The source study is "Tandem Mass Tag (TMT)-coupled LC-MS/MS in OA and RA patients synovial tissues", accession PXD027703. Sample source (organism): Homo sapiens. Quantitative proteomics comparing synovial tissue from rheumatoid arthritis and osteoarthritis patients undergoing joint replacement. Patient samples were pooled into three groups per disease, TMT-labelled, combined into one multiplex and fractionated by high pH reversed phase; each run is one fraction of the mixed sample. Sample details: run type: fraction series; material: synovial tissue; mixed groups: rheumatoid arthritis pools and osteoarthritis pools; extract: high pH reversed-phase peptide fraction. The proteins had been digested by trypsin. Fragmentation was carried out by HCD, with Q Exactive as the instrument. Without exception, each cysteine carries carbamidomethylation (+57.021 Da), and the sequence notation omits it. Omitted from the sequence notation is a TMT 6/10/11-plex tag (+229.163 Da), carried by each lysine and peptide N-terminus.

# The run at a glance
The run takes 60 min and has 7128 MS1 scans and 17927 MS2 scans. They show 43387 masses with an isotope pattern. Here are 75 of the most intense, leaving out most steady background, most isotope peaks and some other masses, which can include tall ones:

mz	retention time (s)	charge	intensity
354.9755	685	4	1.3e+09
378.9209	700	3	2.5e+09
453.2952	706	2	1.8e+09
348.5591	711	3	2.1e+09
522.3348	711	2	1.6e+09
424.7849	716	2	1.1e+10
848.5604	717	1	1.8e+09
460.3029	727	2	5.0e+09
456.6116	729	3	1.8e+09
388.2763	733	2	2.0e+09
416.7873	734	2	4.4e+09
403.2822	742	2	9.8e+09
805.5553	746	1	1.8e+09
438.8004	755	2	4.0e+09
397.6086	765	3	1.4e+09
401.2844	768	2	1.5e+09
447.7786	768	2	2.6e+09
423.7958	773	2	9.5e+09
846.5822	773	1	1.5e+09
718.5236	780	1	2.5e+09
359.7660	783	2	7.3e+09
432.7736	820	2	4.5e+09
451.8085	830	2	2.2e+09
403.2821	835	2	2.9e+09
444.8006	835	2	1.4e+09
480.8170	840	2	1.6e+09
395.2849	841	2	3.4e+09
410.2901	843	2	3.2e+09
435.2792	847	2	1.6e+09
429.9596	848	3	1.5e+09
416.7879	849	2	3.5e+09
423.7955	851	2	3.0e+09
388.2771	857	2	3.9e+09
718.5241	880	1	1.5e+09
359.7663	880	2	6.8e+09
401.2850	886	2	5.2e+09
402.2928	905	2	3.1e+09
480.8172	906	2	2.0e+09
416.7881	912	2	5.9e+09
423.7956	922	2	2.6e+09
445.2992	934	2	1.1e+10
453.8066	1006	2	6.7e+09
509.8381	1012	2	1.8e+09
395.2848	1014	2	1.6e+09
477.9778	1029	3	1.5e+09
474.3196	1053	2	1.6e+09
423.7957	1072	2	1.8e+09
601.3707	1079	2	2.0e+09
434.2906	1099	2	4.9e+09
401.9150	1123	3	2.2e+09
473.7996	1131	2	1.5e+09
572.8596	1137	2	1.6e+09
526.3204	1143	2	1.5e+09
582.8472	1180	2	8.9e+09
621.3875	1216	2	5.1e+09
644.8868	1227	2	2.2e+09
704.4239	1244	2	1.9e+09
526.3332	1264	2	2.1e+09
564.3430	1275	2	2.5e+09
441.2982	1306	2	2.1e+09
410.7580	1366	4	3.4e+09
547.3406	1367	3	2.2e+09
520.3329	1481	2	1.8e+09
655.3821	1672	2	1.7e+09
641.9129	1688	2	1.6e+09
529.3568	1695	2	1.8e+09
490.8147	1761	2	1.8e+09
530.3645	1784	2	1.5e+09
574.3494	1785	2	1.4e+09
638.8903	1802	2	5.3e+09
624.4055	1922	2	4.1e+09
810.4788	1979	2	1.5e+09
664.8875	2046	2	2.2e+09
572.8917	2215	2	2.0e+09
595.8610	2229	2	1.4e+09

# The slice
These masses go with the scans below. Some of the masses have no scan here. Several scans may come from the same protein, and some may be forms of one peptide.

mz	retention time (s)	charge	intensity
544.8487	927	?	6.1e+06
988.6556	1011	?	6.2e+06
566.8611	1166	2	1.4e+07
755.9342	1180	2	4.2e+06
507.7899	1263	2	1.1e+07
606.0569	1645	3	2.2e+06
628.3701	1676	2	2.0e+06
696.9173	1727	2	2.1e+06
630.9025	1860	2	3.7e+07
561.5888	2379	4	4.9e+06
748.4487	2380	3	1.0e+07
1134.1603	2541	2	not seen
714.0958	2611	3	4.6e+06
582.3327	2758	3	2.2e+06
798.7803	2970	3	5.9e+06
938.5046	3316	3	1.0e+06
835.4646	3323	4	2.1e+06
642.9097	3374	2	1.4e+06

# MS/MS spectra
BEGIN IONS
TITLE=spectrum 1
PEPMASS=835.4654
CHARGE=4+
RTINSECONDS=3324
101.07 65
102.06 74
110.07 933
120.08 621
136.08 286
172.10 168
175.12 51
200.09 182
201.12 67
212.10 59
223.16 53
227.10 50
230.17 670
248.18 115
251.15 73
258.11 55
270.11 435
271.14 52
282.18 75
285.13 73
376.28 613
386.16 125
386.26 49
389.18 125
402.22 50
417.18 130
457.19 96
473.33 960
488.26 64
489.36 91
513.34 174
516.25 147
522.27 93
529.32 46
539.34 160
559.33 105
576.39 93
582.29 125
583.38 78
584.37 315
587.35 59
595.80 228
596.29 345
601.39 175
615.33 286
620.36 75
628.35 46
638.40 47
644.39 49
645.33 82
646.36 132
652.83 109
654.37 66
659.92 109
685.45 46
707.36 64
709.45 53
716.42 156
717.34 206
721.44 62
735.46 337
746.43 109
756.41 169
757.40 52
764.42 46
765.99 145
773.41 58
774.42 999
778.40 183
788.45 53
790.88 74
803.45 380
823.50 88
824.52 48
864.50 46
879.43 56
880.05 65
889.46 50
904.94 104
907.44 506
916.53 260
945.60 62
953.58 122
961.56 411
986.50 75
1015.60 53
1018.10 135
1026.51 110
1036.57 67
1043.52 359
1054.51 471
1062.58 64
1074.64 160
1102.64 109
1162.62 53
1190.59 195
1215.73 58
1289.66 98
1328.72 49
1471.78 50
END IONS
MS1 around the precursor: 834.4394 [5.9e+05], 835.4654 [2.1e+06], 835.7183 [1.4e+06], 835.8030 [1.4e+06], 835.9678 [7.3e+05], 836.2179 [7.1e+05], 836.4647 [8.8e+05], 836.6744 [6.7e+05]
Proposed sequence: GDNVYEFHLEFLDLVKPEPVYK (99%)
Protein: Very-long-chain (3R)-3-hydroxyacyl-CoA dehydratase 3 (HACD3, Q9P035)
Fragment matches:
- imm. E, 102.06
- imm. H, 110.07
- imm. F, 120.08
- imm. Y, 136.08
- internal HL-CO, 223.16
- internal PE, 227.10
- intact tag, 230.17
- internal HL, 251.15
- internal FH, 285.13
- y1, 376.28
- b2, 402.22
- y2, 539.34
- b8(2+), 596.29
- b4, 615.33
- b9(2+), 652.83
- y7(2+), 659.92
- internal DLVK, 685.45
- y8(2+), 709.45
- y4, 735.46
- y9(2+), 765.99
- b5, 778.40
- b11(2+), 790.88
- y10(2+), 823.50
- y5, 864.50
- y11(2+), 880.05
- b13(2+), 904.94
- b6, 907.44
- y12(2+), 953.58
- y6, 961.56
- y13(2+), 1018.10
- a7, 1026.51
- b7, 1054.51
- y14(2+), 1074.64

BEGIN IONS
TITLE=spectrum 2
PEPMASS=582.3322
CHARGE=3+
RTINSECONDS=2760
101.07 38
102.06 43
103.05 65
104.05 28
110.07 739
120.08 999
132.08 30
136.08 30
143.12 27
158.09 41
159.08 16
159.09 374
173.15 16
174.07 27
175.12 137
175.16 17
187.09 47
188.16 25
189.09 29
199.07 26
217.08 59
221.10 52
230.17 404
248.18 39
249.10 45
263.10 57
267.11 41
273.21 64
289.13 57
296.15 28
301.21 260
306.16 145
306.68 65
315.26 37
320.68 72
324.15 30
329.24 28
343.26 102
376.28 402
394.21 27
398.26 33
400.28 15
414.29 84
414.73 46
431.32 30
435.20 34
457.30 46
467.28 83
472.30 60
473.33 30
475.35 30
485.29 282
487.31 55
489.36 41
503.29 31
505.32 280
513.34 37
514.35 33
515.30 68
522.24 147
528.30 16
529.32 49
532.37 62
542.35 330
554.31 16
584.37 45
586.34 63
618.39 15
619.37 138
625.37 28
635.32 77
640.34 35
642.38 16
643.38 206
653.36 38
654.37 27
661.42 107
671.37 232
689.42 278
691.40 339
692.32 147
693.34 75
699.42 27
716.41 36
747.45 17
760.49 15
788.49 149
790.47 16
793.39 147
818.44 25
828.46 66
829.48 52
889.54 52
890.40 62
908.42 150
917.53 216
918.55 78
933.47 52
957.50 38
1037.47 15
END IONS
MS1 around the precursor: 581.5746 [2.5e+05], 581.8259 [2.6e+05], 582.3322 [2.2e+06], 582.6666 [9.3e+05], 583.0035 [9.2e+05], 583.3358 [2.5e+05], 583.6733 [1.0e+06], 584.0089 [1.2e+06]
Proposed sequence: LAQFVEHWEK (99%)
Protein: Spectrin alpha chain, erythrocytic 1 (SPTA1, P02549)
Fragment matches:
- imm. Q, 101.07
- imm. E, 102.06
- imm. H, 110.07
- imm. F, 120.08
- imm. W, 159.09
- intact tag, 230.17
- internal EH-H2O, 249.10
- internal EH, 267.11
- internal HW-CO, 296.15
- a1, 315.26
- internal HW, 324.15
- b1, 343.26
- y1, 376.28
- b2, 414.29
- y4(2+), 414.73
- y2-H2O, 487.31
- y2, 505.32
- b3, 542.35
- b4, 689.42
- y3, 691.40
- a5, 760.49
- b5, 788.49
- y4, 828.46
- a6, 889.54
- b6, 917.53
- y5, 957.50

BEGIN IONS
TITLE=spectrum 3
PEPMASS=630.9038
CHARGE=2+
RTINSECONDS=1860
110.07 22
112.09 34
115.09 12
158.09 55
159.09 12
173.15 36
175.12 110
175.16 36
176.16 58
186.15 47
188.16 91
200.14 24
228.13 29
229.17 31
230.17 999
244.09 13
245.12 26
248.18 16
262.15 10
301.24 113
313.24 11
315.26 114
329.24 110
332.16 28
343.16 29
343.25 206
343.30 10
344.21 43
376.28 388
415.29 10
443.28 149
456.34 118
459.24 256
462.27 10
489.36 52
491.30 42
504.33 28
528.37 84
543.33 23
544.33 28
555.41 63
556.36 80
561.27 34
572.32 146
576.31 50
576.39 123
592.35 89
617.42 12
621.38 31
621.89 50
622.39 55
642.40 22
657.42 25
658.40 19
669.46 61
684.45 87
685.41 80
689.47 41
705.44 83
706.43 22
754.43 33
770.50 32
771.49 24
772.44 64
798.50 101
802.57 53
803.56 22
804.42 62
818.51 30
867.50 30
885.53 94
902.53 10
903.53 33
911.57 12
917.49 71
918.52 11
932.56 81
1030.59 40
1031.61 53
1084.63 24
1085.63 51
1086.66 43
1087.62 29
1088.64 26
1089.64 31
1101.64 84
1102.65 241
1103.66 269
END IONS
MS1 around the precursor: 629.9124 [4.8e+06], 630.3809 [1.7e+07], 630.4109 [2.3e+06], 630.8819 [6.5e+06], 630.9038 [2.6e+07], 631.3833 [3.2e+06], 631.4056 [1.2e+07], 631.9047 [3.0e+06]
Proposed sequence: VNILTDK (90%)
Protein: Spectrin alpha chain, erythrocytic 1 (SPTA1, P02549)
Fragment matches:
- intact tag, 230.17
- a1, 301.24
- b1, 329.24
- y4-H2O(2+), 344.21
- y1, 376.28
- a2, 415.29
- b2, 443.28
- y2, 491.30
- a3, 528.37
- b3, 556.36
- y3, 592.35
- prec-H2O(2+), 621.89
- prec-NH3(2+), 622.39
- b4, 669.46
- y4, 705.44
- b5, 770.50
- y5, 818.51
- b6-H2O, 867.50
- b6, 885.53
- y6, 932.56
Likely also present: NDLISIK (2+, m/z 630.90): b2 459.24, y2 489.36, b3 572.32, y3 576.39, b4 685.41, y4 689.47, b5 772.44, y5 802.57

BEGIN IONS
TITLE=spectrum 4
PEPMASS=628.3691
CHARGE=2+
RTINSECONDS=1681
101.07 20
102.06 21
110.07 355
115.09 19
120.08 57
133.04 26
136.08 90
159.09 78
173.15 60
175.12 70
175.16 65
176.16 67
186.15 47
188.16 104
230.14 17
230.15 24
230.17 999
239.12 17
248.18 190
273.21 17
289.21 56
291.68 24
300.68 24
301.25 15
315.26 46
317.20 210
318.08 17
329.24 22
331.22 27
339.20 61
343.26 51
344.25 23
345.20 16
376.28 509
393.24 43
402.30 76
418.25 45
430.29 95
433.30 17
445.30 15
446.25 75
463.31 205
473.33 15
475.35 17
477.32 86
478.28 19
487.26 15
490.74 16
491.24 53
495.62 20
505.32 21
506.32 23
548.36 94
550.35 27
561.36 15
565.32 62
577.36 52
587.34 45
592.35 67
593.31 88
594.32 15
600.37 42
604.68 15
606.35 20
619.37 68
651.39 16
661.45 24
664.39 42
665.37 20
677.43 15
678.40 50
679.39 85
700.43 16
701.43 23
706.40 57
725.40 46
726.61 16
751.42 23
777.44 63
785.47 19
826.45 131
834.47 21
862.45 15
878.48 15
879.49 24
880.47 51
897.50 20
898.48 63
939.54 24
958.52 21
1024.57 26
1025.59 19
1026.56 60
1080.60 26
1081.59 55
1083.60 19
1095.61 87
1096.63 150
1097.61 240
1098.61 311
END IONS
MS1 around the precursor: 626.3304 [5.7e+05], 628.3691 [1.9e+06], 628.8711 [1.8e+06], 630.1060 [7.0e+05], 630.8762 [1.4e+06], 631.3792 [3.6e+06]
Proposed sequence: SIFSSEK (99%)
Protein: E3 SUMO-protein ligase RanBP2 (RANBP2, P49792)
Fragment matches:
- imm. E, 102.06
- imm. F, 120.08
- intact tag, 230.17
- a1, 289.21
- b1, 317.20
- y1, 376.28
- a2, 402.30
- b2, 430.29
- y2, 505.32
- b3, 577.36
- y3, 592.35
- prec-H2O(2+), 619.37
- b4, 664.39
- y4, 679.39
- b5, 751.42
- y5, 826.45
- b6-H2O, 862.45
- b6, 880.47
- y6, 939.54

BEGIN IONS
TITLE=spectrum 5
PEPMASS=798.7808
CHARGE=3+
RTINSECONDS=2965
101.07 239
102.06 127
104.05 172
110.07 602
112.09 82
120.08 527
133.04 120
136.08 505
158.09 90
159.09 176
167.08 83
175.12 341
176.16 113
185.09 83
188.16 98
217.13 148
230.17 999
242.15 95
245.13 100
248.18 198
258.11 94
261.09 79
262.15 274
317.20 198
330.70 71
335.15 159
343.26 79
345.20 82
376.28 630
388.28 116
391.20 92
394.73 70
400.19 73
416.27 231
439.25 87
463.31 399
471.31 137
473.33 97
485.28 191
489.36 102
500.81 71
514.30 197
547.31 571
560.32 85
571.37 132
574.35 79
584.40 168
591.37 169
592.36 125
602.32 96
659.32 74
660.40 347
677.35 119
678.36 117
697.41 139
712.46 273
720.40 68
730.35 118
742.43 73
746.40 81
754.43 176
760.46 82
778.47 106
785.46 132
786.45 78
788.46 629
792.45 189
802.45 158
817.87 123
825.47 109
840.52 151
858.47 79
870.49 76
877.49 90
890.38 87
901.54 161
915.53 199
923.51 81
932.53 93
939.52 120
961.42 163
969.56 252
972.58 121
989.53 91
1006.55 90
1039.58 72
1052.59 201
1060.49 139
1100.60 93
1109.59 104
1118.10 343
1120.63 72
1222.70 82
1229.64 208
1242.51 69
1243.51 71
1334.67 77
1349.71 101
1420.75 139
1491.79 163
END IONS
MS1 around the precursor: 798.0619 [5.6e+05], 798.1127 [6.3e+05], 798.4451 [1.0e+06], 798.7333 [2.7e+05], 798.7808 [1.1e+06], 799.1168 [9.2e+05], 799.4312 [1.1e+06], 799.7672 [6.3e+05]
Proposed sequence: LQLQQEMELLNAYQSK (99%)
Protein: Serine/threonine-protein kinase TAO3 (TAOK3, Q9H2K8)
Fragment matches:
- imm. Q, 101.07
- imm. E, 102.06
- imm. M, 104.05
- imm. Y, 136.08
- intact tag, 230.17
- b1, 343.26
- y1, 376.28
- y2, 463.31
- b2, 471.31
- y3-NH3, 574.35
- b3, 584.40
- y3, 591.37
- b4, 712.46
- y4, 754.43
- y5, 825.47
- b5, 840.52
- y6, 939.52
- b6, 969.56
- y7, 1052.59
- b7, 1100.60
- b8, 1229.64

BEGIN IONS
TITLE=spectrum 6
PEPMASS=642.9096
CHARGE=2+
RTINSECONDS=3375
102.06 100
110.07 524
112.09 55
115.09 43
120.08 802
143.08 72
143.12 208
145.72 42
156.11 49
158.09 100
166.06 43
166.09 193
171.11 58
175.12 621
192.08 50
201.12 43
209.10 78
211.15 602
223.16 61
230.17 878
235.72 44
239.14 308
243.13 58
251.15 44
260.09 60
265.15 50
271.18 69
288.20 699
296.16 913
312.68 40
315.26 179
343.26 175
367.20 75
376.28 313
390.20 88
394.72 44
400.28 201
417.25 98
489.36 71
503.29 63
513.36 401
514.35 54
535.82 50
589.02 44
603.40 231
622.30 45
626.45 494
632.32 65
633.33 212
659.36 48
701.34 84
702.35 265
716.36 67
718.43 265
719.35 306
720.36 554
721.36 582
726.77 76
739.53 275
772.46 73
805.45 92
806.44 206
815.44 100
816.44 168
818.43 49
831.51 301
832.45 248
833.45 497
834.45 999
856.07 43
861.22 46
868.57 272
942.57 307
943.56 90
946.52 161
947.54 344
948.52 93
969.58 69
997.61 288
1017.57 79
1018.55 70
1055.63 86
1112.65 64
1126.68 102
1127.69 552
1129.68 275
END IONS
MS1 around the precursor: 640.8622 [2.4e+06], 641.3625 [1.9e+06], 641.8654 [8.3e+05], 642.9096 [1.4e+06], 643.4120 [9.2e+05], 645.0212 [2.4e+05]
Proposed sequence: LAVILEELR (99%)
Protein: Transmembrane and coiled-coil domain protein 3 (TMCC3, Q9ULS5)
Fragment matches:
- imm. E, 102.06
- imm. R-NH3, 112.09
- y1-NH3, 158.09
- y1, 175.12
- intact tag, 230.17
- y2-NH3, 271.18
- y2, 288.20
- a1, 315.26
- b1, 343.26
- y3, 417.25
- b3, 513.36
- b4, 626.45
- b5, 739.53
- y6, 772.46
- b6, 868.57
- y8, 942.57
- b7, 997.61

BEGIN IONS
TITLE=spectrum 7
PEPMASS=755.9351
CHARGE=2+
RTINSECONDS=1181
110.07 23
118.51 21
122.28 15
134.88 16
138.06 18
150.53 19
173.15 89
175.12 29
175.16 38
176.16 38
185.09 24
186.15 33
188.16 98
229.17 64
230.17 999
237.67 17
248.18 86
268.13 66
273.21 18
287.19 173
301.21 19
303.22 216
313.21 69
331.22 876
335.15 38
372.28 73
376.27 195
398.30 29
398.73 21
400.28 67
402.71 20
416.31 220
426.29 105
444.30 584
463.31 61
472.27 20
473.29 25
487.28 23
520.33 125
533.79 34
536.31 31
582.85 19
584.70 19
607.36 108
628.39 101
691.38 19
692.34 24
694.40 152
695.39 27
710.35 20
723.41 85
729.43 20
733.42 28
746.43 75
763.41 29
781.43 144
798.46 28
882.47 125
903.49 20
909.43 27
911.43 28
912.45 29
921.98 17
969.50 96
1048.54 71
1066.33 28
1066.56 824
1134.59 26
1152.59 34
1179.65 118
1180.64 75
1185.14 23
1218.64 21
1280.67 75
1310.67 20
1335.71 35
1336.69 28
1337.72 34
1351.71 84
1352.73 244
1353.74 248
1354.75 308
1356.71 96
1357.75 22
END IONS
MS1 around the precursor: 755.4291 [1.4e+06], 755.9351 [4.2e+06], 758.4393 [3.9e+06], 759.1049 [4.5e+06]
Proposed sequence: unknown

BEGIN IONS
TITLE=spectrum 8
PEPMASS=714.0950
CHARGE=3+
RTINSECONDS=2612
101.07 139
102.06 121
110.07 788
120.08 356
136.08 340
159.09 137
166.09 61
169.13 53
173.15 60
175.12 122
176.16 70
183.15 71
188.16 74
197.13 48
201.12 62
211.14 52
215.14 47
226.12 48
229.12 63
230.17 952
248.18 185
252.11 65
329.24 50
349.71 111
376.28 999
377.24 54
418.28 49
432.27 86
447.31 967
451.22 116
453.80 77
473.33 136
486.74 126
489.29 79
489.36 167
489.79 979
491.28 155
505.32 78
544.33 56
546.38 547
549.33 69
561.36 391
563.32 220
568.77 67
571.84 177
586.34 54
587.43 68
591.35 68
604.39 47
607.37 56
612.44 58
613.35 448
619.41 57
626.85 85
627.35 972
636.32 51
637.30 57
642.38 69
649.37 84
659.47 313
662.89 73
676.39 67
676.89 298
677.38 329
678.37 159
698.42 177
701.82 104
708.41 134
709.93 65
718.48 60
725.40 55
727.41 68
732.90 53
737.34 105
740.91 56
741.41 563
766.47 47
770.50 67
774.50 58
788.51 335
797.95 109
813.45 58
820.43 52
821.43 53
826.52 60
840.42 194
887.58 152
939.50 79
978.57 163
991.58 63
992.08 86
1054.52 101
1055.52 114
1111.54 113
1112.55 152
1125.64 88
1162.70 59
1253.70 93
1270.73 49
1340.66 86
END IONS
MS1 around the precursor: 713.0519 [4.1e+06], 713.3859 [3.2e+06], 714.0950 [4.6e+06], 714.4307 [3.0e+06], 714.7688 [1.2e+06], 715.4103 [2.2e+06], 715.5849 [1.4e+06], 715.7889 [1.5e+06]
Proposed sequence: KFEDFQVELVAK (99%)
Protein: Spectrin alpha chain, erythrocytic 1 (SPTA1, P02549)
Fragment matches:
- imm. Q, 101.07
- imm. E, 102.06
- imm. F, 120.08
- internal VE-CO, 201.12
- internal VE, 229.12
- intact tag, 230.17
- y1, 376.28
- b3(2+), 432.27
- y2, 447.31
- b4(2+), 489.79
- y3, 546.38
- b5(2+), 563.32
- b1, 587.43
- b6(2+), 627.35
- y4, 659.47
- b7(2+), 676.89
- b8-NH3(2+), 732.90
- b8(2+), 741.41
- y5-H2O, 770.50
- y5, 788.51
- b9(2+), 797.95
- y6, 887.58
- b4, 978.57
- b5, 1125.64
- y8, 1162.70
- b6, 1253.70
Likely also present: FNWYVDGVEVHNAK (3+, m/z 712.72): b2 491.28, y3 561.36, y4 698.42, b4 840.42, b5 939.50, b6 1054.52, b7 1111.54

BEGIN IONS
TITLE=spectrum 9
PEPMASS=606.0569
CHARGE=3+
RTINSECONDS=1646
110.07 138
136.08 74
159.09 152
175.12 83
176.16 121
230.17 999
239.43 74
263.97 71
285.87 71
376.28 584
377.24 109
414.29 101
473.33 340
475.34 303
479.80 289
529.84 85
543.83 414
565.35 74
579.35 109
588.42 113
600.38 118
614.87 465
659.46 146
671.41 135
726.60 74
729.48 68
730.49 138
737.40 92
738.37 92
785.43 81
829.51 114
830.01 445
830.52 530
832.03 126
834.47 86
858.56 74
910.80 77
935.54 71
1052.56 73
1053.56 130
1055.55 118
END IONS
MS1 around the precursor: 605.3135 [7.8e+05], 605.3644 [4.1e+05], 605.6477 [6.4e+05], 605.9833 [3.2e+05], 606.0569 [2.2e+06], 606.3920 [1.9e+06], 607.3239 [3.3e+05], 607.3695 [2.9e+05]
Proposed sequence: EKLEQAAIVK (99%)
Protein: Peptidyl-prolyl cis-trans isomerase FKBP5 (FKBP5, Q13451)
Fragment matches:
- intact tag, 230.17
- y1, 376.28
- y2, 475.34
- b4(2+), 479.80
- b5(2+), 543.83
- b6(2+), 579.35
- y3, 588.42
- prec-NH3(3+), 600.38
- b7(2+), 614.87
- y4, 659.46
- b8(2+), 671.41
- y9(2+), 729.48
- y6, 858.56

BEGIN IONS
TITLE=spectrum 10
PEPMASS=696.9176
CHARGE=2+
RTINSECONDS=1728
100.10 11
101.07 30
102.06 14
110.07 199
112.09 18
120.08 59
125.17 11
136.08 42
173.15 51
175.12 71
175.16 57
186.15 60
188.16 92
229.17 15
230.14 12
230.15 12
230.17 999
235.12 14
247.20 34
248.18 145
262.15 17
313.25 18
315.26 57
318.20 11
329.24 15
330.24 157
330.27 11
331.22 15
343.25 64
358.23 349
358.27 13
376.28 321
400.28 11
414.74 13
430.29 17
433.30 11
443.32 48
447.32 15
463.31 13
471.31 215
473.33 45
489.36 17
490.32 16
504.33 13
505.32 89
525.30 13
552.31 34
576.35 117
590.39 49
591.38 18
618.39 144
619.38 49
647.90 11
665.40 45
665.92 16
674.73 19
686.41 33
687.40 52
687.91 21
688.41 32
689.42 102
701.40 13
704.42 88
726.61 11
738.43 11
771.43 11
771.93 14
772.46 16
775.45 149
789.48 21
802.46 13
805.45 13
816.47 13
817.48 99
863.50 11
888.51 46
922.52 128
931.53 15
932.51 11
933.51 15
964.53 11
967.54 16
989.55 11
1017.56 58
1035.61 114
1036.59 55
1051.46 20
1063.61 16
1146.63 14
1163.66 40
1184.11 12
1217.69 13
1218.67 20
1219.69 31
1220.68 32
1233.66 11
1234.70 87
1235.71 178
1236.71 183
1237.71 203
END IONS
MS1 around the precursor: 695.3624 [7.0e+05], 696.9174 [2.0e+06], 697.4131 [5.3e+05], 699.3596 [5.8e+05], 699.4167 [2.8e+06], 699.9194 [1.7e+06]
Proposed sequence: QLFAQAEK (99%)
Protein: Leucine zipper transcription factor-like protein 1 (LZTFL1, Q9NQ48)
Fragment matches:
- imm. Q, 101.07
- imm. E, 102.06
- imm. F, 120.08
- intact tag, 230.17
- a1, 330.24
- b1, 358.23
- y1, 376.28
- a2, 443.32
- b2, 471.31
- y2, 505.32
- y3, 576.35
- a3, 590.39
- b3, 618.39
- y4-H2O, 686.41
- y4-NH3, 687.40
- prec-H2O(2+), 687.91
- prec-NH3(2+), 688.41
- b4, 689.42
- y4, 704.42
- y5, 775.45
- a5, 789.48
- b5, 817.48
- b6, 888.51
- y6, 922.52
- b7, 1017.56
- y7, 1035.61

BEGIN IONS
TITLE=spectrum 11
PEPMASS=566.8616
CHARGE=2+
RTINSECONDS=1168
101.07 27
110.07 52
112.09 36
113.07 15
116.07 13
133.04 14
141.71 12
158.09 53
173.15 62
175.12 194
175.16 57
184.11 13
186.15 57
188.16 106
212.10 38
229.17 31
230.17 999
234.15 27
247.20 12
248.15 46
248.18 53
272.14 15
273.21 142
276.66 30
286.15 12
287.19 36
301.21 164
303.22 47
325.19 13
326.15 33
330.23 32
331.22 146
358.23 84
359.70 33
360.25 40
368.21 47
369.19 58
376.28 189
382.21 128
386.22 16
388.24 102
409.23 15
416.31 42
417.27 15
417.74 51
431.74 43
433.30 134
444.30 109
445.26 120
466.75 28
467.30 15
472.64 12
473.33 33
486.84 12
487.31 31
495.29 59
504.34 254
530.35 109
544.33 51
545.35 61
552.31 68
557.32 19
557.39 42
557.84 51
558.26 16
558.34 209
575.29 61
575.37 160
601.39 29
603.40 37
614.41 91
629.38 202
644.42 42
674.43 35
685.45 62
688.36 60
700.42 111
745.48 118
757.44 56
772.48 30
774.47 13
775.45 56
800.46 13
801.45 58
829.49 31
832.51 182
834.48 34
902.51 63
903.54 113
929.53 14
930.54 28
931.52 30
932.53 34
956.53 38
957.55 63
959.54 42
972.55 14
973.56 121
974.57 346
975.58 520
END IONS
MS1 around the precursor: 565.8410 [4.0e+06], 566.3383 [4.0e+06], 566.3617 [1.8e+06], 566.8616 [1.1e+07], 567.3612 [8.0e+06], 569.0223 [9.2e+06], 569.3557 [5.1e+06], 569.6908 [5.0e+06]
Proposed sequence: ASGLAAGK (99%)
Protein: Trifunctional purine biosynthetic protein adenosine-3 (GART, P22102)
Fragment matches:
- intact tag, 230.17
- a1, 273.21
- b1, 301.21
- a2, 360.25
- y1, 376.28
- b2, 388.24
- a3, 417.27
- y2, 433.30
- b3, 445.26
- y3-NH3, 487.31
- y3, 504.34
- a4, 530.35
- b4, 558.34
- y4, 575.37
- a5, 601.39
- b5, 629.38
- b6, 700.42
- y6, 745.48
- b7, 757.44
- y7, 832.51

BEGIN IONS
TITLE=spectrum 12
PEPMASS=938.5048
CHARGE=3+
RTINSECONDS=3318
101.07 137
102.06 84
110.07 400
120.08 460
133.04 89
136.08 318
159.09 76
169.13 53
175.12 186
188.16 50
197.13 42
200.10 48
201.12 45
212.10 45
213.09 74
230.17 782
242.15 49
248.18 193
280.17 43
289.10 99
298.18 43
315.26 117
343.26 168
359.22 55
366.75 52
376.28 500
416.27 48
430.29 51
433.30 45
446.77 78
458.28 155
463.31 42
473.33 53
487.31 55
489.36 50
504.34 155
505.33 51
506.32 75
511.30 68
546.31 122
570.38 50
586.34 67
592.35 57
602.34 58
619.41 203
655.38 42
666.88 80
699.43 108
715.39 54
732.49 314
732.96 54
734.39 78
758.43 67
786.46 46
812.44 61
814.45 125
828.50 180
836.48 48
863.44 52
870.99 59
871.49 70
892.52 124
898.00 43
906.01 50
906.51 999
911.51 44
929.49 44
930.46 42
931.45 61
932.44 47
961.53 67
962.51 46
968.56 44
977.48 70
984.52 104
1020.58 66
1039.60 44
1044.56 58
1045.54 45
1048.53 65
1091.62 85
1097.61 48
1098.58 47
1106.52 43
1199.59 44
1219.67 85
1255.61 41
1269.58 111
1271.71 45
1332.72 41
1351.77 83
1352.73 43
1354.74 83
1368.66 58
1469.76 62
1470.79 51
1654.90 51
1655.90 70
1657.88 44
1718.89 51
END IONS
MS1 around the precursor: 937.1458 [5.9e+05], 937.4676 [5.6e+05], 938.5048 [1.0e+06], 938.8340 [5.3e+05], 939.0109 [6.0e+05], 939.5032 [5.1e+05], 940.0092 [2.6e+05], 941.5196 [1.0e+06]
Proposed sequence: YLLLCQAQLLVYENEDDQK (98%)
Protein: Pleckstrin homology domain-containing family O member 2 (PLEKHO2, Q8TD55)
Fragment matches:
- imm. Q, 101.07
- imm. E, 102.06
- imm. C(cam), 133.04
- imm. Y, 136.08
- intact tag, 230.17
- y1, 376.28
- y2-NH3, 487.31
- y2, 504.34
- b2, 506.32
- y3-NH3, 602.34
- b3, 619.41
- b4, 732.49
- y4, 734.39
- y5, 863.44
- b5, 892.52
- y6, 977.48
- b6, 1020.58
- b7, 1091.62
- y7, 1106.52
- b8, 1219.67
- y8, 1269.58
- y9, 1368.66

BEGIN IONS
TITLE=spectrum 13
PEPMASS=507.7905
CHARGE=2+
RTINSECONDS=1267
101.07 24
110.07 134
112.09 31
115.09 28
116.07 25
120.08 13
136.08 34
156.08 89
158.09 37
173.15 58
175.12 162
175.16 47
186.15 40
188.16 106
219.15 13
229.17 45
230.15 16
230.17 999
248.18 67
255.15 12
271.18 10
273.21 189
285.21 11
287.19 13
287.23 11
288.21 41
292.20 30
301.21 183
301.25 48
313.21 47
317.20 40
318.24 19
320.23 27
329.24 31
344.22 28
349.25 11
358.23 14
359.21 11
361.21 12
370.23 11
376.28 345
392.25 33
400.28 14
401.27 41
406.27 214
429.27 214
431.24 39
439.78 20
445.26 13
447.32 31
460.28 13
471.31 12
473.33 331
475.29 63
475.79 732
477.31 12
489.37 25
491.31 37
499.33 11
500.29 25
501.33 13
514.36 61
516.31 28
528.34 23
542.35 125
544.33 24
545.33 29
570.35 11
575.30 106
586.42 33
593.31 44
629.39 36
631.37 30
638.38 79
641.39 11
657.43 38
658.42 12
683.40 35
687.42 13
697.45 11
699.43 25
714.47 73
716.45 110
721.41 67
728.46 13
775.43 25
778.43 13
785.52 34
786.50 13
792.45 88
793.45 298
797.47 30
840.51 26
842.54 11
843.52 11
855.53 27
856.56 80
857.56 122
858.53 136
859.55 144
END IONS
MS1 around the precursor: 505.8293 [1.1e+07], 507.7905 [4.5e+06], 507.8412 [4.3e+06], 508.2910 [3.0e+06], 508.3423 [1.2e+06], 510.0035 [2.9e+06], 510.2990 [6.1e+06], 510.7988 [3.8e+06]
Proposed sequence: unassigned

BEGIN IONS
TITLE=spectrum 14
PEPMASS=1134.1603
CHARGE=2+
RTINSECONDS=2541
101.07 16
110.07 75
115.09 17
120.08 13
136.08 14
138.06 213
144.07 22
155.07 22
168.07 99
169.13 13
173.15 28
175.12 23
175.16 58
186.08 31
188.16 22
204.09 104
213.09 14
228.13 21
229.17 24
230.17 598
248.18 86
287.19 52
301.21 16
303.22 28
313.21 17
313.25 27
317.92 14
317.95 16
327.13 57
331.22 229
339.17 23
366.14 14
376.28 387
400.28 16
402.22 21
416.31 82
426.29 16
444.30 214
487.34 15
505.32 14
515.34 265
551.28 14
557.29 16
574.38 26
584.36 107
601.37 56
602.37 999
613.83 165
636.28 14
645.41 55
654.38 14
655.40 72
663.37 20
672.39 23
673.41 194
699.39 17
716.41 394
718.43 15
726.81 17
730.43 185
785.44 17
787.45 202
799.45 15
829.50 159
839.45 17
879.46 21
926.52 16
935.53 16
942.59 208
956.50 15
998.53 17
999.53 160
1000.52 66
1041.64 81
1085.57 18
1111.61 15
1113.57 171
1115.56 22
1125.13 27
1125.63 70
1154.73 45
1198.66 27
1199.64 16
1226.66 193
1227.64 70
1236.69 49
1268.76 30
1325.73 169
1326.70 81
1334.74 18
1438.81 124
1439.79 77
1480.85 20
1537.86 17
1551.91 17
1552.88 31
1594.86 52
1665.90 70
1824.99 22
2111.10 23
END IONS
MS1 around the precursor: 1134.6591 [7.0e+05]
Proposed sequence: TLASAGGPDNLVLLNPEK (99%)
Protein: Alpha-adducin (ADD1, P35611)
Fragment matches:
- internal PD, 213.09
- internal NL, 228.13
- intact tag, 230.17
- a1, 303.22
- internal PDN, 327.13
- b1, 331.22
- y1, 376.28
- a2, 416.31
- b2-H2O, 426.29
- b2, 444.30
- a3, 487.34
- y2, 505.32
- b3, 515.34
- a4, 574.38
- b4-H2O, 584.36
- b4, 602.37
- a5, 645.41
- b5-H2O, 655.40
- b5, 673.41
- y4-NH3, 699.39
- y4, 716.41
- b6, 730.43
- b7, 787.45
- y5, 829.50
- y6, 942.59
- b9, 999.53
- y7, 1041.64
- b10, 1113.57
- prec-H2O(2+), 1125.13
- prec-NH3(2+), 1125.63
- y8, 1154.73
- a11, 1198.66
- b11, 1226.66
- y9, 1268.76
- b12, 1325.73
- b13, 1438.81
- y11, 1480.85
- y12, 1537.86
- b14, 1551.91

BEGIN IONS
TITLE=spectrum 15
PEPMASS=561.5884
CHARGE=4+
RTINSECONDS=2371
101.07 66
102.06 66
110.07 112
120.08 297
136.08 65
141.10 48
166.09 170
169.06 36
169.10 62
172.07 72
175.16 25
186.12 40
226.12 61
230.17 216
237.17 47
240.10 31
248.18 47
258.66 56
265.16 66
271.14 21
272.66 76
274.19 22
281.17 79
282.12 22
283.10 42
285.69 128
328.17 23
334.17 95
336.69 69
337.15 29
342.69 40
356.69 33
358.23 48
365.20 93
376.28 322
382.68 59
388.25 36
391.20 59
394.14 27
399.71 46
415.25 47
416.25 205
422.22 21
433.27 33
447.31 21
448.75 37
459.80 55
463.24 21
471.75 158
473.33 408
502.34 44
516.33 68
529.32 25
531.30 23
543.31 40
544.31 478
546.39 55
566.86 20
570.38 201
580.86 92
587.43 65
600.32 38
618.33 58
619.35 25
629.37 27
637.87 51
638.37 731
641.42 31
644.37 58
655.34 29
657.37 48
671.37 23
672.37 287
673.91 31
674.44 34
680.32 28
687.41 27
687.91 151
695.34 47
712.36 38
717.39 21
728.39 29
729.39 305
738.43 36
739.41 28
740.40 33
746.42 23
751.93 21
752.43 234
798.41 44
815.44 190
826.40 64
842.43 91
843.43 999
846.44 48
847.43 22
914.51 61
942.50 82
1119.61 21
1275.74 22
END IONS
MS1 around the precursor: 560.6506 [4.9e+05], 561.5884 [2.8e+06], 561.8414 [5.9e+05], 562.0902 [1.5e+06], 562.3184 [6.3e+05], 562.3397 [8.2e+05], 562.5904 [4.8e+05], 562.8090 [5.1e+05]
Proposed sequence: KPFSIEDVEVAPPK (99%)
Protein: All-trans-retinol dehydrogenase [NAD(+)] ADH1B (ADH1B, P00325)
Fragment matches:
- imm. E, 102.06
- imm. F, 120.08
- intact tag, 230.17
- y2(2+), 237.17
- y3(2+), 285.69
- y1, 376.28
- b4(2+), 459.80
- y2, 473.33
- y3, 570.38
- b6(2+), 580.86
- b1, 587.43
- b7-H2O(2+), 629.37
- b7(2+), 638.37
- y4, 641.42
- b8(2+), 687.91
- b9(2+), 752.43
- b7, 1275.74

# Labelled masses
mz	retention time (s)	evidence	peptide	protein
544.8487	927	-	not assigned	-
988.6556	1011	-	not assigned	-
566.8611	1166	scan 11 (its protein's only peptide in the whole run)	ASGLAAGK	GART (rests on one peptide)
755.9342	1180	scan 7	not assigned	-
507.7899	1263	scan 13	not assigned	-
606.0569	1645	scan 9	EKLEQAAIVK	FKBP5
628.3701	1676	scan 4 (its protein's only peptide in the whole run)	SIFSSEK	RANBP2 (rests on one peptide)
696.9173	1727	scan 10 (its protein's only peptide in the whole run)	QLFAQAEK	LZTFL1 (rests on one peptide)
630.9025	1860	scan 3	VNILTDK	SPTA1
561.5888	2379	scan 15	KPFSIEDVEVAPPK	ADH1B
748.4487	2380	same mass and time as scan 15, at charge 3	KPFSIEDVEVAPPK	ADH1B
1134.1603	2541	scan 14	TLASAGGPDNLVLLNPEK	ADD1
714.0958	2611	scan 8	KFEDFQVELVAK	SPTA1
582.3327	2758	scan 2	LAQFVEHWEK	SPTA1
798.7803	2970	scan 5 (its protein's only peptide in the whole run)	LQLQQEMELLNAYQSK	TAOK3 (rests on one peptide)
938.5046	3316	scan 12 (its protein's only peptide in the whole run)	YLLLCQAQLLVYENEDDQK	PLEKHO2 (rests on one peptide)
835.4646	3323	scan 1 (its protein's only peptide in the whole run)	GDNVYEFHLEFLDLVKPEPVYK	HACD3 (rests on one peptide)
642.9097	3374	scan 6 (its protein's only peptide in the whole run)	LAVILEELR	TMCC3 (rests on one peptide)

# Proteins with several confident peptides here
- Scans 2, 3 and 8: 3 peptides of Spectrin alpha chain, erythrocytic 1 (SPTA1, P02549). These scans cover residues 73-79, 199-210 and 1794-1803 of its 2419 residues.